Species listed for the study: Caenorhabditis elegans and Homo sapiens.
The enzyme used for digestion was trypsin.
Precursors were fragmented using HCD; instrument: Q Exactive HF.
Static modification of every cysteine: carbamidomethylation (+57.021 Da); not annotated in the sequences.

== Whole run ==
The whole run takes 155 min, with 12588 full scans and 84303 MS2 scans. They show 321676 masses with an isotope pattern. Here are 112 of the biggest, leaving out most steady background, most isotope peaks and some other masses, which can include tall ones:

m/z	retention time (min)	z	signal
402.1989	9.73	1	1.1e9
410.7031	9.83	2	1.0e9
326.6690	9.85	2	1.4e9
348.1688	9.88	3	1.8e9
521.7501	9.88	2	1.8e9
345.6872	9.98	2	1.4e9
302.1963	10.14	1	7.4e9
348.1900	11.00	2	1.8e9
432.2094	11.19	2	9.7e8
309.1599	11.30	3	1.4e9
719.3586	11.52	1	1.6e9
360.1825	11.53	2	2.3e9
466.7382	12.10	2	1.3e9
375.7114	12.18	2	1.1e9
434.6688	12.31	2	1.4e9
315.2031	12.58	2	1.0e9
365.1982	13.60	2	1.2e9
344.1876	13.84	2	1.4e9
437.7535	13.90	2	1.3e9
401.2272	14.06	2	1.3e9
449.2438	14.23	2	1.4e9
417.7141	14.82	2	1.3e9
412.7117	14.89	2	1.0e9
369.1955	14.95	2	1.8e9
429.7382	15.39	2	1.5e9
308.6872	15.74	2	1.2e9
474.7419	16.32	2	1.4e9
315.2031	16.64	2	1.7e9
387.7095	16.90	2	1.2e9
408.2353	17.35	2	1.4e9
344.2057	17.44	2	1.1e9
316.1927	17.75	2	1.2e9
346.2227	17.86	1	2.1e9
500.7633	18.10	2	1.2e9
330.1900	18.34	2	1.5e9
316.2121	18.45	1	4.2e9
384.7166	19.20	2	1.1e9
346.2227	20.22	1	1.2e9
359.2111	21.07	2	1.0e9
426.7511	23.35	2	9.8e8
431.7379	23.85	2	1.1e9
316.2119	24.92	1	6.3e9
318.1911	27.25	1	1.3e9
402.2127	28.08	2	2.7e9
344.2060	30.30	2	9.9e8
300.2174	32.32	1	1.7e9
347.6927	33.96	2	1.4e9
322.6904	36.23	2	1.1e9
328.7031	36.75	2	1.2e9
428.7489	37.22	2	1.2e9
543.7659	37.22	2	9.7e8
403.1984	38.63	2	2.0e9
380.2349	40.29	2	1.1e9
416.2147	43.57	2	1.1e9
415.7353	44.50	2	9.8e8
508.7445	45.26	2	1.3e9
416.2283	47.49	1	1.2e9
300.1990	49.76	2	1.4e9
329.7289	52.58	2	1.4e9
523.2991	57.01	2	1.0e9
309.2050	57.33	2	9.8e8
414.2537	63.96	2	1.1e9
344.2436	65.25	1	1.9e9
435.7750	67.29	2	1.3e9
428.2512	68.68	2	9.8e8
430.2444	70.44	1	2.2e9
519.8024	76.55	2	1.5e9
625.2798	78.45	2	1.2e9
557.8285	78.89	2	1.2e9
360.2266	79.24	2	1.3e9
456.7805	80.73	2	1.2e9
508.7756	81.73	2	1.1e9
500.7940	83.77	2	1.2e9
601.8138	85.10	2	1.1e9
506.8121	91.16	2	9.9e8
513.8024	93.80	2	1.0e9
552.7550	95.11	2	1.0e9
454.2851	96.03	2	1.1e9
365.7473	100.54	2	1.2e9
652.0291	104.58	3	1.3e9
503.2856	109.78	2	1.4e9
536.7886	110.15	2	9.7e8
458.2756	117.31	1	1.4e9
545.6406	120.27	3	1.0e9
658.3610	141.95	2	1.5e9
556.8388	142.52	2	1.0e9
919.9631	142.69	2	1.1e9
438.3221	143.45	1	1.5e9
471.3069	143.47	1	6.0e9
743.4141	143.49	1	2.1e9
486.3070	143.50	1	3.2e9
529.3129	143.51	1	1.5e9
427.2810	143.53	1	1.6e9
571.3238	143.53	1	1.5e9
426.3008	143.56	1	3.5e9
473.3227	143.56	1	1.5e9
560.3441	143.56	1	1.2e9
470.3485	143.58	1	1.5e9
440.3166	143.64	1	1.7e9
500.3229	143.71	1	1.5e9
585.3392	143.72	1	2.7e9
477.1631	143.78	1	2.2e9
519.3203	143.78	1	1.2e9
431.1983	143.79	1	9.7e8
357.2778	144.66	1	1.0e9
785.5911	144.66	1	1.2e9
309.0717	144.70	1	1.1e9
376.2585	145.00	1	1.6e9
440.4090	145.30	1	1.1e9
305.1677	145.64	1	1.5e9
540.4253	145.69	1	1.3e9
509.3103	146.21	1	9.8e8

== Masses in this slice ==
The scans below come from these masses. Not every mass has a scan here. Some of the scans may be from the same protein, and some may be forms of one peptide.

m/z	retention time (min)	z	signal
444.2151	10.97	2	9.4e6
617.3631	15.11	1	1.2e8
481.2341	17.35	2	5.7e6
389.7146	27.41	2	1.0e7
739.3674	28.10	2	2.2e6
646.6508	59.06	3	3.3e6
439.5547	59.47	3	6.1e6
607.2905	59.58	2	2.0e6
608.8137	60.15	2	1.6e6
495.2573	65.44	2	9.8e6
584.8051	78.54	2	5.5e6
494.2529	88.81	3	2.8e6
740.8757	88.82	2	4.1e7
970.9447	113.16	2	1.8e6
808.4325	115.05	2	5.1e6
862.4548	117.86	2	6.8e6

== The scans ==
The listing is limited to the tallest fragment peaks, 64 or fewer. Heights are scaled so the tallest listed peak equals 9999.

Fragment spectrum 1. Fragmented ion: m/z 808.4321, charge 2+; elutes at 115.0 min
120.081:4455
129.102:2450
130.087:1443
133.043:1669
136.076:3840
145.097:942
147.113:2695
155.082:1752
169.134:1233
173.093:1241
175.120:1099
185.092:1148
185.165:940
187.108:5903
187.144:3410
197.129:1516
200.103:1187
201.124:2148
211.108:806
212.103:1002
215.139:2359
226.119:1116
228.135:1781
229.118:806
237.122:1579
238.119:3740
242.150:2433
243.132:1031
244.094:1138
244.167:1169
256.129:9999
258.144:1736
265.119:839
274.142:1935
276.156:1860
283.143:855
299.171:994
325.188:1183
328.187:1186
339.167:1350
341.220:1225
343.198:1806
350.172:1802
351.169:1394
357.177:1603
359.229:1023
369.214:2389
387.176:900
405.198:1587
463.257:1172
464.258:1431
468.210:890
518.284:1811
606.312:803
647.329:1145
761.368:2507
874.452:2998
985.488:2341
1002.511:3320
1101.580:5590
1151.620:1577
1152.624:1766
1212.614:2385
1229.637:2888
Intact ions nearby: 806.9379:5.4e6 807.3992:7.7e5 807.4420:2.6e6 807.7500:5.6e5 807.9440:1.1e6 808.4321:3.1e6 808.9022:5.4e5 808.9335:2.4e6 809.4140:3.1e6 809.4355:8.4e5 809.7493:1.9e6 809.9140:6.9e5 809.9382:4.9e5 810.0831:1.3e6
Ranking:
#1 ATTLQVQLNELEEK (99%)
Source protein: MATH domain-containing protein (pqn-87, G2HK03)
Peaks accounted for: 147.113: y1+, 276.156: y2+, 405.198: y3+, 518.284: y4+, 647.329: y5+, 761.368: y6+, 874.452: y7+, 1002.511: y8+, 1101.580: y9+, 1229.637: y10+, 173.093: b2+, 274.142: b3+, 129.102: y1-H2O+, 130.087: y1-NH3+, 258.144: y2-H2O+, 985.488: y8-NH3+, 1212.614: y10-NH3+, 606.312: y10-H2O++, 155.082: b2-H2O+, 256.129: b3-H2O+, 369.214: b4-H2O+, 145.097: a2+, 187.144: int. TL-CO, 197.129: int. TL-H2O, 215.139: int. TL, 228.135: int. QV, 242.150: int. LQ, 243.132: int. EL, 244.094: int. NE, 325.188: int. TLQ-H2O, 339.167: int. LNE-H2O, 341.220: int. LQV, 343.198: int. TLQ, 357.177: int. LNE

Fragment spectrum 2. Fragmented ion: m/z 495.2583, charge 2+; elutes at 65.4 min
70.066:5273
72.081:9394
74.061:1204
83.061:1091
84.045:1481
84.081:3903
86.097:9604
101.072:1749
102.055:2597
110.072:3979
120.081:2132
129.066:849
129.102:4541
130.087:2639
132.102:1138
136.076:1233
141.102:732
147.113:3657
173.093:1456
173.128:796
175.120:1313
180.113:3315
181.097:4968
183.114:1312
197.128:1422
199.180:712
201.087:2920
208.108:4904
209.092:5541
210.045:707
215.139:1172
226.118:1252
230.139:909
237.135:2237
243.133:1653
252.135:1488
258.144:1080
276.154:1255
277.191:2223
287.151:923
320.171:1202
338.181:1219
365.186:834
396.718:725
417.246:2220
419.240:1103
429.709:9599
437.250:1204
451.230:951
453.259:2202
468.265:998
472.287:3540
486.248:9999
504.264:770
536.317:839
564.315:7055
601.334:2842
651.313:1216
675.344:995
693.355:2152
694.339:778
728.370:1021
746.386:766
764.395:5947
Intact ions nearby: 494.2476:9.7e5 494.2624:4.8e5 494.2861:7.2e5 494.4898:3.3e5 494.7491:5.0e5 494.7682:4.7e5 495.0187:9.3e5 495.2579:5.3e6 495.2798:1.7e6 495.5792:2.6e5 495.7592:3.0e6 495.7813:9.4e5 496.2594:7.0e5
Ranking:
#1 QPAEFREI (99%)
Source protein: Innexin (inx-13, O44887)
Peaks accounted for: 132.102: y1+, 417.246: y3+, 564.315: y4+, 693.355: y5+, 764.395: y6+, 226.118: b2+, 365.186: b6++, 429.709: b7++, 243.133: y2-H2O+, 675.344: y5-H2O+, 338.181: y5-H2O++, 746.386: y6-H2O+, 208.108: b2-H2O+, 209.092: b2-NH3+, 101.072: a1+, 486.248: p-H2O++, 173.093: int. AE-CO, 201.087: int. AE, 70.066: imm(P), 84.045: imm(E-H2O), 86.097: imm(L/I), 102.055: imm(E), 120.081: imm(F)

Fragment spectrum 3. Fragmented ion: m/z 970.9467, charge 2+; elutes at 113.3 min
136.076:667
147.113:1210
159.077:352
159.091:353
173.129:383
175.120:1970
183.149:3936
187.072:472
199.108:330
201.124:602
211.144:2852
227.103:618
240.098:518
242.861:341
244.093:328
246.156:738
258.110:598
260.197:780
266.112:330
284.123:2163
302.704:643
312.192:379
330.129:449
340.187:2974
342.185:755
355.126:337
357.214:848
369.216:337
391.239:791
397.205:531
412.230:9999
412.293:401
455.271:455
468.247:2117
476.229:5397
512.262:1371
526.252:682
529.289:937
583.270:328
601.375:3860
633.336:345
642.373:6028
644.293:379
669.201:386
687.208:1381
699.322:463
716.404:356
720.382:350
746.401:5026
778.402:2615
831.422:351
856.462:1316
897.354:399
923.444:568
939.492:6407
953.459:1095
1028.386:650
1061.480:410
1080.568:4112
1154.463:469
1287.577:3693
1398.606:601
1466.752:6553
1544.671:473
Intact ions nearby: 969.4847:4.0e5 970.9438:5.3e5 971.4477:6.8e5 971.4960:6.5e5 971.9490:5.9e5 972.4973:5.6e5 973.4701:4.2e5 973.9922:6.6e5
Ranking:
#1 DAPIEQPEDDDDPIMIK (99%)
Source protein: Anion exchange protein (abts-1, B3WFV9)
Peaks accounted for: 147.113: y1+, 260.197: y2+, 391.239: y3+, 601.375: y5+, 716.404: y6+, 831.422: y7+, 1061.480: y9+, 1287.577: y11+, 644.293: y11++, 1544.671: y13+, 187.072: b2+, 284.123: b3+, 397.205: b4+, 526.252: b5+, 1398.606: y12-NH3+, 699.322: y12-H2O++, 266.112: b3-H2O+, 159.077: a2+, 369.216: a4+

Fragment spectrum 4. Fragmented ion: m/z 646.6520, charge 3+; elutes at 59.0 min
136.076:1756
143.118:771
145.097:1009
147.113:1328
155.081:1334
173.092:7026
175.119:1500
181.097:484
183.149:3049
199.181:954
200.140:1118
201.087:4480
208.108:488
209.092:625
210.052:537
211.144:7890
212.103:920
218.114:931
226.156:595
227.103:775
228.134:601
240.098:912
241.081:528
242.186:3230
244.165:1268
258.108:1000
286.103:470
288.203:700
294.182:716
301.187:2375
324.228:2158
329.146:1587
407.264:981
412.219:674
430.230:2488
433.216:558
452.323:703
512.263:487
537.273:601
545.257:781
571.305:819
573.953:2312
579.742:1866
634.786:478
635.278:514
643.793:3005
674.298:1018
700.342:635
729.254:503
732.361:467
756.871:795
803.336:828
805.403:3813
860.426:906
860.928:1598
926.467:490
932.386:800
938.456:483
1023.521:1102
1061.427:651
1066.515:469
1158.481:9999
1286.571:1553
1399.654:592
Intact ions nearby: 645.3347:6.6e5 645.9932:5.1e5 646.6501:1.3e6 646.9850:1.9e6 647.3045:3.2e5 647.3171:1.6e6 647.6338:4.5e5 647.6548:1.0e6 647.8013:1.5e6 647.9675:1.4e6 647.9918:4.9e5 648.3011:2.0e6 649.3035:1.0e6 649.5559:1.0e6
Ranking:
#1 AEQPLIKPEEEEDEGPK (99%)
Source protein: 5'-3' exoribonuclease 2 homolog (xrn-2, Q9U299)
Peaks accounted for: 147.113: y1+, 244.165: y2+, 301.187: y3+, 430.230: y4+, 545.257: y5+, 674.298: y6+, 803.336: y7+, 932.386: y8+, 1061.427: y9+, 1158.481: y10+, 579.742: y10++, 1286.571: y11+, 643.793: y11++, 1399.654: y12+, 700.342: y12++, 756.871: y13++, 805.403: y14++, 537.273: y14+++, 201.087: b2+, 329.146: b3+, 226.156: y2-H2O+, 412.219: y4-H2O+, 634.786: y11-H2O++, 635.278: y11-NH3++, 860.426: y15-H2O++, 860.928: y15-NH3++, 173.092: a2+, 155.081: int. GP, 183.149: int. PL-CO, 209.092: int. PE-H2O, 211.144: int. PL, 227.103: int. PE, 240.098: int. EQ-H2O, 242.186: int. IK, 258.108: int. EQ, 324.228: int. PLI, 452.323: int. PLIK, 729.254: int. PEEEED

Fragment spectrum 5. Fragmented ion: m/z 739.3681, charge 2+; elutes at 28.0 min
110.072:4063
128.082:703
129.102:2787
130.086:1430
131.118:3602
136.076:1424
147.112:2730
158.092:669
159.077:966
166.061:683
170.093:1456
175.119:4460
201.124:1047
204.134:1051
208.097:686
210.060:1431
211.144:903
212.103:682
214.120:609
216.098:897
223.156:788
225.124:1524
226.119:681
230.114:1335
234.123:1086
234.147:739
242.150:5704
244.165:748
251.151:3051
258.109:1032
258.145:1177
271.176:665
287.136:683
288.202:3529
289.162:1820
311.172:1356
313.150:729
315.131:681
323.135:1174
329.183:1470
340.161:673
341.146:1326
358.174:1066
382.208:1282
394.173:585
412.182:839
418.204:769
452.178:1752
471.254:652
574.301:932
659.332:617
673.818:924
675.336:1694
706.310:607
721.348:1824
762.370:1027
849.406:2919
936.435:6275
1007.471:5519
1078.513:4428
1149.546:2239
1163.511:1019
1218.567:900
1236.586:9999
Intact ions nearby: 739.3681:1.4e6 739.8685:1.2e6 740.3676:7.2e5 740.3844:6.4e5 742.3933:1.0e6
Ranking:
#1 IQSAAASSSTGVENR (99%)
Source protein: Coiled-coil and C2 domain-containing protein 1-like (ccct-1, Q9U2M8)
Peaks accounted for: 175.119: y1+, 289.162: y2+, 418.204: y3+, 574.301: y5+, 675.336: y6+, 762.370: y7+, 849.406: y8+, 936.435: y9+, 1007.471: y10+, 1078.513: y11+, 1149.546: y12+, 1236.586: y13+, 242.150: b2+, 329.183: b3+, 471.254: b5+, 158.092: y1-NH3+, 1218.567: y13-H2O+, 673.818: y14-H2O++, 225.124: b2-NH3+, 311.172: b3-H2O+, 382.208: b4-H2O+, 159.077: int. SA, 212.103: int. SAA-H2O, 214.120: int. AAA, 216.098: int. QS, 230.114: int. SAA, 258.145: int. TGV, 287.136: int. QSA, 358.174: int. QSAA

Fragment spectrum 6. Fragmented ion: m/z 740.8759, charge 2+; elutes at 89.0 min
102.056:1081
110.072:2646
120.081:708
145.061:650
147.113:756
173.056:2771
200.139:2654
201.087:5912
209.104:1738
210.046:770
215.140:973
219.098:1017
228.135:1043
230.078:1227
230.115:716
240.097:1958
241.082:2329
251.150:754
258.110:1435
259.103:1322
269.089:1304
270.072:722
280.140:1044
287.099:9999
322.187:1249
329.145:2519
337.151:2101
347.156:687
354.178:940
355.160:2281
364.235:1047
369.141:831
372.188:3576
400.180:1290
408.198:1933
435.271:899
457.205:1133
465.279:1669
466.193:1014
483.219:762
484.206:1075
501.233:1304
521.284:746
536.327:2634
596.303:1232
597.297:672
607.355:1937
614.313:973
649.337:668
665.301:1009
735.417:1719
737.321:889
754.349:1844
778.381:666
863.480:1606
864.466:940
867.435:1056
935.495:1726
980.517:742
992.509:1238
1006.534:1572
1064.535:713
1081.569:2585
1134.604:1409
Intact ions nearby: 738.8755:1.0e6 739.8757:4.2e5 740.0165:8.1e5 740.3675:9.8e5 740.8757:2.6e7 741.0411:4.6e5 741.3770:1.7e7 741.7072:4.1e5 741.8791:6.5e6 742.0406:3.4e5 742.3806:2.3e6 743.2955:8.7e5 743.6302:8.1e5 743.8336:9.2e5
Ranking:
#1 GDNITLIHAAQQEA (99%)
Source protein: Probable small nuclear ribonucleoprotein E (snr-6, Q9XTU6)
Peaks accounted for: 219.098: y2+, 347.156: y3+, 754.349: y7+, 867.435: y8+, 980.517: y9+, 1081.569: y10+, 173.056: b2+, 287.099: b3+, 400.180: b4+, 501.233: b5+, 614.313: b6+, 864.466: b8+, 935.495: b9+, 1006.534: b10+, 201.087: y2-H2O+, 329.145: y3-H2O+, 457.205: y4-H2O+, 737.321: y7-NH3+, 1064.535: y10-NH3+, 269.089: b3-H2O+, 270.072: b3-NH3+, 483.219: b5-H2O+, 484.206: b5-NH3+, 596.303: b6-H2O+, 145.061: a2+, 259.103: a3+, 372.188: a4+, 200.139: int. NI-CO, 209.104: int. HA, 215.140: int. IT, 228.135: int. NI, 230.078: int. DN, 230.115: int. QE-CO, 240.097: int. QE-H2O, 251.150: int. IH, 258.110: int. QE, 280.140: int. HAA, 322.187: int. IHA, 364.235: int. LIH, 408.198: int. HAAQ, 435.271: int. LIHA, 102.056: imm(E), 110.072: imm(H)

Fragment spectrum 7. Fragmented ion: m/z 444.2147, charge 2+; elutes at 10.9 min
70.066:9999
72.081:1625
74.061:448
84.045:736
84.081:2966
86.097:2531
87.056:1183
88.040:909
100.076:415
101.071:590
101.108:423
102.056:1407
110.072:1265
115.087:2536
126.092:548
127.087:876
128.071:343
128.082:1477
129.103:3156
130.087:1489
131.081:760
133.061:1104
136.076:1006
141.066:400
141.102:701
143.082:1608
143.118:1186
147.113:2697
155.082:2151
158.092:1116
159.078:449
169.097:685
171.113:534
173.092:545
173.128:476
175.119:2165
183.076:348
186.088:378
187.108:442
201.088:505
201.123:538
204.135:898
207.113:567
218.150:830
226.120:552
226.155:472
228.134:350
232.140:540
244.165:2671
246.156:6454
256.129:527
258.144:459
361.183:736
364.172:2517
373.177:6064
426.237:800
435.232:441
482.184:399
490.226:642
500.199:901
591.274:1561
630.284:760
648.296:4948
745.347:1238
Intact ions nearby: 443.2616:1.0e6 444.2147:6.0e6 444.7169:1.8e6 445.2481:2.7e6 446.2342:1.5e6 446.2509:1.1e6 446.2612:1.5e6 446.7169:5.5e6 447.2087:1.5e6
Ranking:
#1 AAPGTEDAR (99%)
Source protein: Spliceosome associated factor 3, U4/U6 recycling protein (sart-3, Q17430)
Peaks accounted for: 175.119: y1+, 246.156: y2+, 361.183: y3+, 490.226: y4+, 591.274: y5+, 648.296: y6+, 745.347: y7+, 373.177: y7++, 143.082: b2+, 158.092: y1-NH3+, 630.284: y6-H2O+, 364.172: y7-H2O++, 115.087: a2+, 127.087: int. PG-CO, 131.081: int. GT-CO, 141.066: int. GT-H2O, 141.102: int. AP-CO, 155.082: int. PG, 159.078: int. GT, 169.097: int. AP, 226.120: int. APG, 256.129: int. PGT, 500.199: int. PGTED, 70.066: imm(P), 74.061: imm(T), 84.045: imm(E-H2O), 88.040: imm(D), 102.056: imm(E)

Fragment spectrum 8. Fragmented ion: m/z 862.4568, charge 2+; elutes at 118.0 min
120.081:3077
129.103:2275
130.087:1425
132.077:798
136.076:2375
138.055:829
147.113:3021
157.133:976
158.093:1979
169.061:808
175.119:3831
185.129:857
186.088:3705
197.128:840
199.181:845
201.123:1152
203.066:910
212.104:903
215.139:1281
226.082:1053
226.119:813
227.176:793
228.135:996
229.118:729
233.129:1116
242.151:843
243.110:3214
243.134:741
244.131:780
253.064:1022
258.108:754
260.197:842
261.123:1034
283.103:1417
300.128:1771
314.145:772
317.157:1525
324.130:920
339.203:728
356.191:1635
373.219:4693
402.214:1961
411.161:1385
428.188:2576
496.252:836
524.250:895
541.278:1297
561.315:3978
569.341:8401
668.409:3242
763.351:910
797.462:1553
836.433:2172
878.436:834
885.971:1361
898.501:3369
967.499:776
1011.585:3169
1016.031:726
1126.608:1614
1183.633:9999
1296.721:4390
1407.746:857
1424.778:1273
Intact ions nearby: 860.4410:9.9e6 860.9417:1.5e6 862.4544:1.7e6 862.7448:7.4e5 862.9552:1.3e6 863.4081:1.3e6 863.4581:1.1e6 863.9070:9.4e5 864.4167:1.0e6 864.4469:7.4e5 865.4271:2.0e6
Ranking:
#1 NANQLGDLTEVPVPTR (99%)
Source protein: Anion exchange protein (abts-1, B3WFV9)
Peaks accounted for: 175.119: y1+, 373.219: y3+, 569.341: y5+, 668.409: y6+, 898.501: y8+, 1011.585: y9+, 1126.608: y10+, 1183.633: y11+, 1296.721: y12+, 1424.778: y13+, 186.088: b2+, 300.128: b3+, 428.188: b4+, 541.278: b5+, 356.191: y3-NH3+, 1407.746: y13-NH3+, 169.061: b2-NH3+, 283.103: b3-NH3+, 411.161: b4-NH3+, 524.250: b5-NH3+, 158.093: a2+, 197.128: int. VP, 201.123: int. DL-CO, 215.139: int. LT, 229.118: int. DL, 242.151: int. QL, 243.110: int. NQ, 314.145: int. ANQ

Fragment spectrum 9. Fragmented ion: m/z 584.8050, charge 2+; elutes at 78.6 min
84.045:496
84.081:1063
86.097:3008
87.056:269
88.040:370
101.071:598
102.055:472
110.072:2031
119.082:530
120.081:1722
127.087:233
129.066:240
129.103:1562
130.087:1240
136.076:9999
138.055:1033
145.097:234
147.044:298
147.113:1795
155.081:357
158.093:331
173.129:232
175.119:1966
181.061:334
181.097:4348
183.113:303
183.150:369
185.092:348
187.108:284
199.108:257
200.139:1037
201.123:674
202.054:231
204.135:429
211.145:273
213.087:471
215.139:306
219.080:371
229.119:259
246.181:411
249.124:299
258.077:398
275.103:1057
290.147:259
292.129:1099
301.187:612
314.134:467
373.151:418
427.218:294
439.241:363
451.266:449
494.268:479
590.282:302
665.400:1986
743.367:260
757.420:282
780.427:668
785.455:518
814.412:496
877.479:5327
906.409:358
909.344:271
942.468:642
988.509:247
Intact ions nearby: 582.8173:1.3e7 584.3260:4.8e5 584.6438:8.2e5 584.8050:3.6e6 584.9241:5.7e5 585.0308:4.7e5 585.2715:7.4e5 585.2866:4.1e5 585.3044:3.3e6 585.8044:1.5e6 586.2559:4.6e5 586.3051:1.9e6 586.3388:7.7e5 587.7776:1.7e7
Ranking:
#1 YQPDTIYIR (99%)
Source protein: Anion exchange protein (abts-1, B3WFV9)
Peaks accounted for: 175.119: y1+, 451.266: y3+, 665.400: y5+, 780.427: y6+, 877.479: y7+, 439.241: y7++, 292.129: b2+, 158.093: y1-NH3+, 988.509: y8-NH3+, 494.268: y8-H2O++, 275.103: b2-NH3+, 185.092: int. PD-CO, 213.087: int. PD, 215.139: int. TI, 314.134: int. PDT, 427.218: int. PDTI, 590.282: int. PDTIY, 84.045: imm(Q-NH3), 86.097: imm(L/I), 88.040: imm(D), 101.071: imm(Q), 136.076: imm(Y)

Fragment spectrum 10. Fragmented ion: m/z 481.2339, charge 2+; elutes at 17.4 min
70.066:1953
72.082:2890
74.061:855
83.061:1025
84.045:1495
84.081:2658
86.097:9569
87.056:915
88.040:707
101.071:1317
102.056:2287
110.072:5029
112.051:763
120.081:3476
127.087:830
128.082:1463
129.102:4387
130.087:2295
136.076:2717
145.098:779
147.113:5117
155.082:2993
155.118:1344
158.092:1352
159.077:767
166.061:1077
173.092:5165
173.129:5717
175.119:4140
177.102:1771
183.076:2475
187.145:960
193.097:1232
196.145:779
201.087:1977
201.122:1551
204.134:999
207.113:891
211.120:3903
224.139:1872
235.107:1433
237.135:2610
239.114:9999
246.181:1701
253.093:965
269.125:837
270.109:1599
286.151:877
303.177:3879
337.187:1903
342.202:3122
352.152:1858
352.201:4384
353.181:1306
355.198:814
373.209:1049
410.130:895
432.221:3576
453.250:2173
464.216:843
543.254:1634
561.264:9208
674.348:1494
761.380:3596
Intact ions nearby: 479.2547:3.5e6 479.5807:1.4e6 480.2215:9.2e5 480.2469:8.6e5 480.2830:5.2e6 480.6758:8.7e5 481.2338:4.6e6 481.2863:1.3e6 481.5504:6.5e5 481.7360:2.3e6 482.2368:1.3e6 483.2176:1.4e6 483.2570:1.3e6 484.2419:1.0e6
Ranking:
#1 EASIEEQR (99%)
Source protein: 5'-3' exoribonuclease 2 homolog (xrn-2, Q9U299)
Peaks accounted for: 175.119: y1+, 303.177: y2+, 432.221: y3+, 561.264: y4+, 674.348: y5+, 761.380: y6+, 201.087: b2+, 158.092: y1-NH3+, 286.151: y2-NH3+, 543.254: y4-H2O+, 183.076: b2-H2O+, 270.109: b3-H2O+, 102.056: a1+, 173.092: a2+, 84.045: imm(E-H2O), 86.097: imm(L/I), 101.071: imm(Q)

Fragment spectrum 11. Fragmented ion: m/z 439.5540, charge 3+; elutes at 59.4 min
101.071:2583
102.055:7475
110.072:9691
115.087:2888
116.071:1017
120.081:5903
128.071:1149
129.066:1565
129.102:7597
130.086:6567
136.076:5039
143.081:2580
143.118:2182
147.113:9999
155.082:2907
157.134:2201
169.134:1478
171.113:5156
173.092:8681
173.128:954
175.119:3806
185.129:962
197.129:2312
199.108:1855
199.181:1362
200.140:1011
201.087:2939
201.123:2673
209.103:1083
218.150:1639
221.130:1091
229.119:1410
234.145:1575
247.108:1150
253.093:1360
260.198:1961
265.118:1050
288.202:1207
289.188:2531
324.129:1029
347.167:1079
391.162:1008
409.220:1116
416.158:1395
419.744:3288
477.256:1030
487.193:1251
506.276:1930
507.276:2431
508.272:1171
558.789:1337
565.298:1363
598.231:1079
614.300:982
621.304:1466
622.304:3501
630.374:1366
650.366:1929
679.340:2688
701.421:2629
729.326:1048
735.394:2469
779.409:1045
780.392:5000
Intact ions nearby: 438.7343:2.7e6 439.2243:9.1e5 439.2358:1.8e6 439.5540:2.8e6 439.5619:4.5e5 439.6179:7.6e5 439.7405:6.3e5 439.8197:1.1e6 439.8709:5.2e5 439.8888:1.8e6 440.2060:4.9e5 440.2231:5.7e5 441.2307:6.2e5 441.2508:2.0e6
Ranking:
#1 AEYDHAIEQIK (99%)
Source protein: MATH domain-containing protein (pqn-87, G2HK03)
Peaks accounted for: 147.113: y1+, 260.198: y2+, 701.421: y6+, 419.744: y7++, 477.256: y8++, 558.789: y9++, 201.087: b2+, 129.102: y1-H2O+, 130.086: y1-NH3+, 614.300: y10-H2O++, 598.231: b5-H2O+, 173.092: a2+, 324.129: int. DHA, 416.158: int. YDH, 487.193: int. YDHA, 101.071: imm(Q), 102.055: imm(E), 110.072: imm(H), 136.076: imm(Y)

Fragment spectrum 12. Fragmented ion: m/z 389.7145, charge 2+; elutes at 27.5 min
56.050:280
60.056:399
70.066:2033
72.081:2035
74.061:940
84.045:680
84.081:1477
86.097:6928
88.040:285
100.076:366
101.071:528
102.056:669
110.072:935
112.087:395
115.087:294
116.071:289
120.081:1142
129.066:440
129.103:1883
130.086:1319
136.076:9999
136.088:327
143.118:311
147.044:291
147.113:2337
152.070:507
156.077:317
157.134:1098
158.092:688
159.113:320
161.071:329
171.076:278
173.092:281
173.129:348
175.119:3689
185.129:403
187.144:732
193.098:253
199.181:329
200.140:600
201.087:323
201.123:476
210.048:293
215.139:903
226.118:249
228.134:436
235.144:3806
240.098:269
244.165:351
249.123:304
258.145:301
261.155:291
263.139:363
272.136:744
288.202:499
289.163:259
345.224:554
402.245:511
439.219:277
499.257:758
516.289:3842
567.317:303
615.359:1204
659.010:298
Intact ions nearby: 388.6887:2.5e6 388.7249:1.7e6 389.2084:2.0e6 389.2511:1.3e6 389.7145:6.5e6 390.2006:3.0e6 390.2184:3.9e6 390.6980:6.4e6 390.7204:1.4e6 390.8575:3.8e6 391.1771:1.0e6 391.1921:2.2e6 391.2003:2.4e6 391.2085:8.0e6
Ranking: none found

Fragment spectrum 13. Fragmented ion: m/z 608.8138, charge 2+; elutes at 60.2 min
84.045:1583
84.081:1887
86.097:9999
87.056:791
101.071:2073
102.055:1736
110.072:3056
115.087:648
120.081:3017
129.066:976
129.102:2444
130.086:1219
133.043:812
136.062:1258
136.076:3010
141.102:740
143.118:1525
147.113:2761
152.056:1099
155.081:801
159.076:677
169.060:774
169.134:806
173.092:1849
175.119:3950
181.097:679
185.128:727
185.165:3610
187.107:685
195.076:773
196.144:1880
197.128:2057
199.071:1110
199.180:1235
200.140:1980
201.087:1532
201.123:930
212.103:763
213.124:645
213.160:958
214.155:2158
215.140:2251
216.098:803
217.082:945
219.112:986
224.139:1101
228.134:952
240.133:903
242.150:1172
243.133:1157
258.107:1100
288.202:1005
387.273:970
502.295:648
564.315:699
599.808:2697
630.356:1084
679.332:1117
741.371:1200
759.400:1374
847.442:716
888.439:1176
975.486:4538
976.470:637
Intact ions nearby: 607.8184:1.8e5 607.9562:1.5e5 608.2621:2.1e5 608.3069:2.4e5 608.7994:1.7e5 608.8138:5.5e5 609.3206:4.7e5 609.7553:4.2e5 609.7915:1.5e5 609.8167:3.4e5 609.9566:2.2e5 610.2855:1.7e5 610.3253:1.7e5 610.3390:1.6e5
Ranking:
#1 QLSEEQDLVR (99%)
Source protein: Conserved oligomeric Golgi complex subunit 8 (cogc-8, O44502)
Peaks accounted for: 175.119: y1+, 387.273: y3+, 502.295: y4+, 630.356: y5+, 759.400: y6+, 888.439: y7+, 975.486: y8+, 242.150: b2+, 224.139: b2-H2O+, 101.071: a1+, 214.155: a2+, 599.808: p-H2O++, 84.045: imm(E-H2O), 86.097: imm(L/I), 102.055: imm(E)

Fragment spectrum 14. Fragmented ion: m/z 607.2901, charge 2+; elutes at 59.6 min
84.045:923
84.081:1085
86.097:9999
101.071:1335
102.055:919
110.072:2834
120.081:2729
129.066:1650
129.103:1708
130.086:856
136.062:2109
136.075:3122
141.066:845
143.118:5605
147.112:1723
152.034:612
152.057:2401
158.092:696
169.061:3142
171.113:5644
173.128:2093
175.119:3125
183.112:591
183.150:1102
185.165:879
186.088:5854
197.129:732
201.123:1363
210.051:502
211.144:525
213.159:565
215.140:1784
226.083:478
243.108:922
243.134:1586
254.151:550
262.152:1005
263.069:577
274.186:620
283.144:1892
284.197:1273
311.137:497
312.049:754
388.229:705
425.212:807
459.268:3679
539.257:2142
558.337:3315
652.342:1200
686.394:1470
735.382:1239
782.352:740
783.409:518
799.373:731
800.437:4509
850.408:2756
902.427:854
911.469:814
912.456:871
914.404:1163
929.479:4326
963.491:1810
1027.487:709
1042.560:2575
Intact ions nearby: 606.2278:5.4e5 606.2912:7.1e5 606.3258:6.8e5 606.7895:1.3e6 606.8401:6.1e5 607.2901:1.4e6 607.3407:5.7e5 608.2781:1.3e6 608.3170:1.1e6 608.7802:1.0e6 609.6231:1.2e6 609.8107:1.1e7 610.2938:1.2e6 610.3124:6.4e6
Ranking:
#1 GQLDM[Oxidation]INYSR selected as M+1 (99%)
Source protein: Anion exchange protein (abts-1, B3WFV9)
Peaks accounted for: 175.119: y1+, 262.152: y2+, 425.212: y3+, 539.257: y4+, 652.342: y5+, 799.373: y6+, 914.404: y7+, 1027.487: y8+, 186.088: b2+, 735.382: y6-CH4SO+, 782.352: y6-NH3+, 850.408: y7-CH4SO+, 963.491: y8-CH4SO+, 169.061: b2-NH3+, 158.092: a2+, 84.045: imm(Q-NH3), 86.097: imm(L/I), 101.071: imm(Q), 136.075: imm(Y)

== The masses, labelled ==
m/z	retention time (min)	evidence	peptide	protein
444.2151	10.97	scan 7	AAPGTEDAR	sart-3
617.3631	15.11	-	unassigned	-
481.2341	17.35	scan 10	EASIEEQR	xrn-2
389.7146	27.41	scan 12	unassigned	-
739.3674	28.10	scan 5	IQSAAASSSTGVENR	ccct-1
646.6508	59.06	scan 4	AEQPLIKPEEEEDEGPK	xrn-2
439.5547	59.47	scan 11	AEYDHAIEQIK	pqn-87
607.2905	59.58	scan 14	GQLDM[Oxidation]INYSR selected as M+1	abts-1
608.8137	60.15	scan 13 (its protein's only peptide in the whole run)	QLSEEQDLVR	cogc-8 (rests on one peptide)
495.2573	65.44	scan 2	QPAEFREI	inx-13
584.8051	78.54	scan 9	YQPDTIYIR	abts-1
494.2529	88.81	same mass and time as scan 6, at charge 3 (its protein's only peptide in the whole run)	GDNITLIHAAQQEA	snr-6 (rests on one peptide)
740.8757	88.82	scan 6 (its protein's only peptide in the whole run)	GDNITLIHAAQQEA	snr-6 (rests on one peptide)
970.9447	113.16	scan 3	DAPIEQPEDDDDPIMIK	abts-1
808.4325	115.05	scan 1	ATTLQVQLNELEEK	pqn-87
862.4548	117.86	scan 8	NANQLGDLTEVPVPTR	abts-1

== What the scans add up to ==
- Scans 1 and 11: 2 peptides of MATH domain-containing protein (pqn-87, G2HK03). These scans cover residues 985-998 and 1152-1162 of its 1485 residues.
- Scans 3, 8, 9 and 14: 4 peptides of Anion exchange protein (abts-1, B3WFV9). These scans cover residues 360-375, 664-673, 986-994 and 1163-1179 of its 1215 residues.
- Scans 4 and 10: 2 peptides of 5'-3' exoribonuclease 2 homolog (xrn-2, Q9U299). These scans cover residues 129-136 and 516-532 of its 975 residues.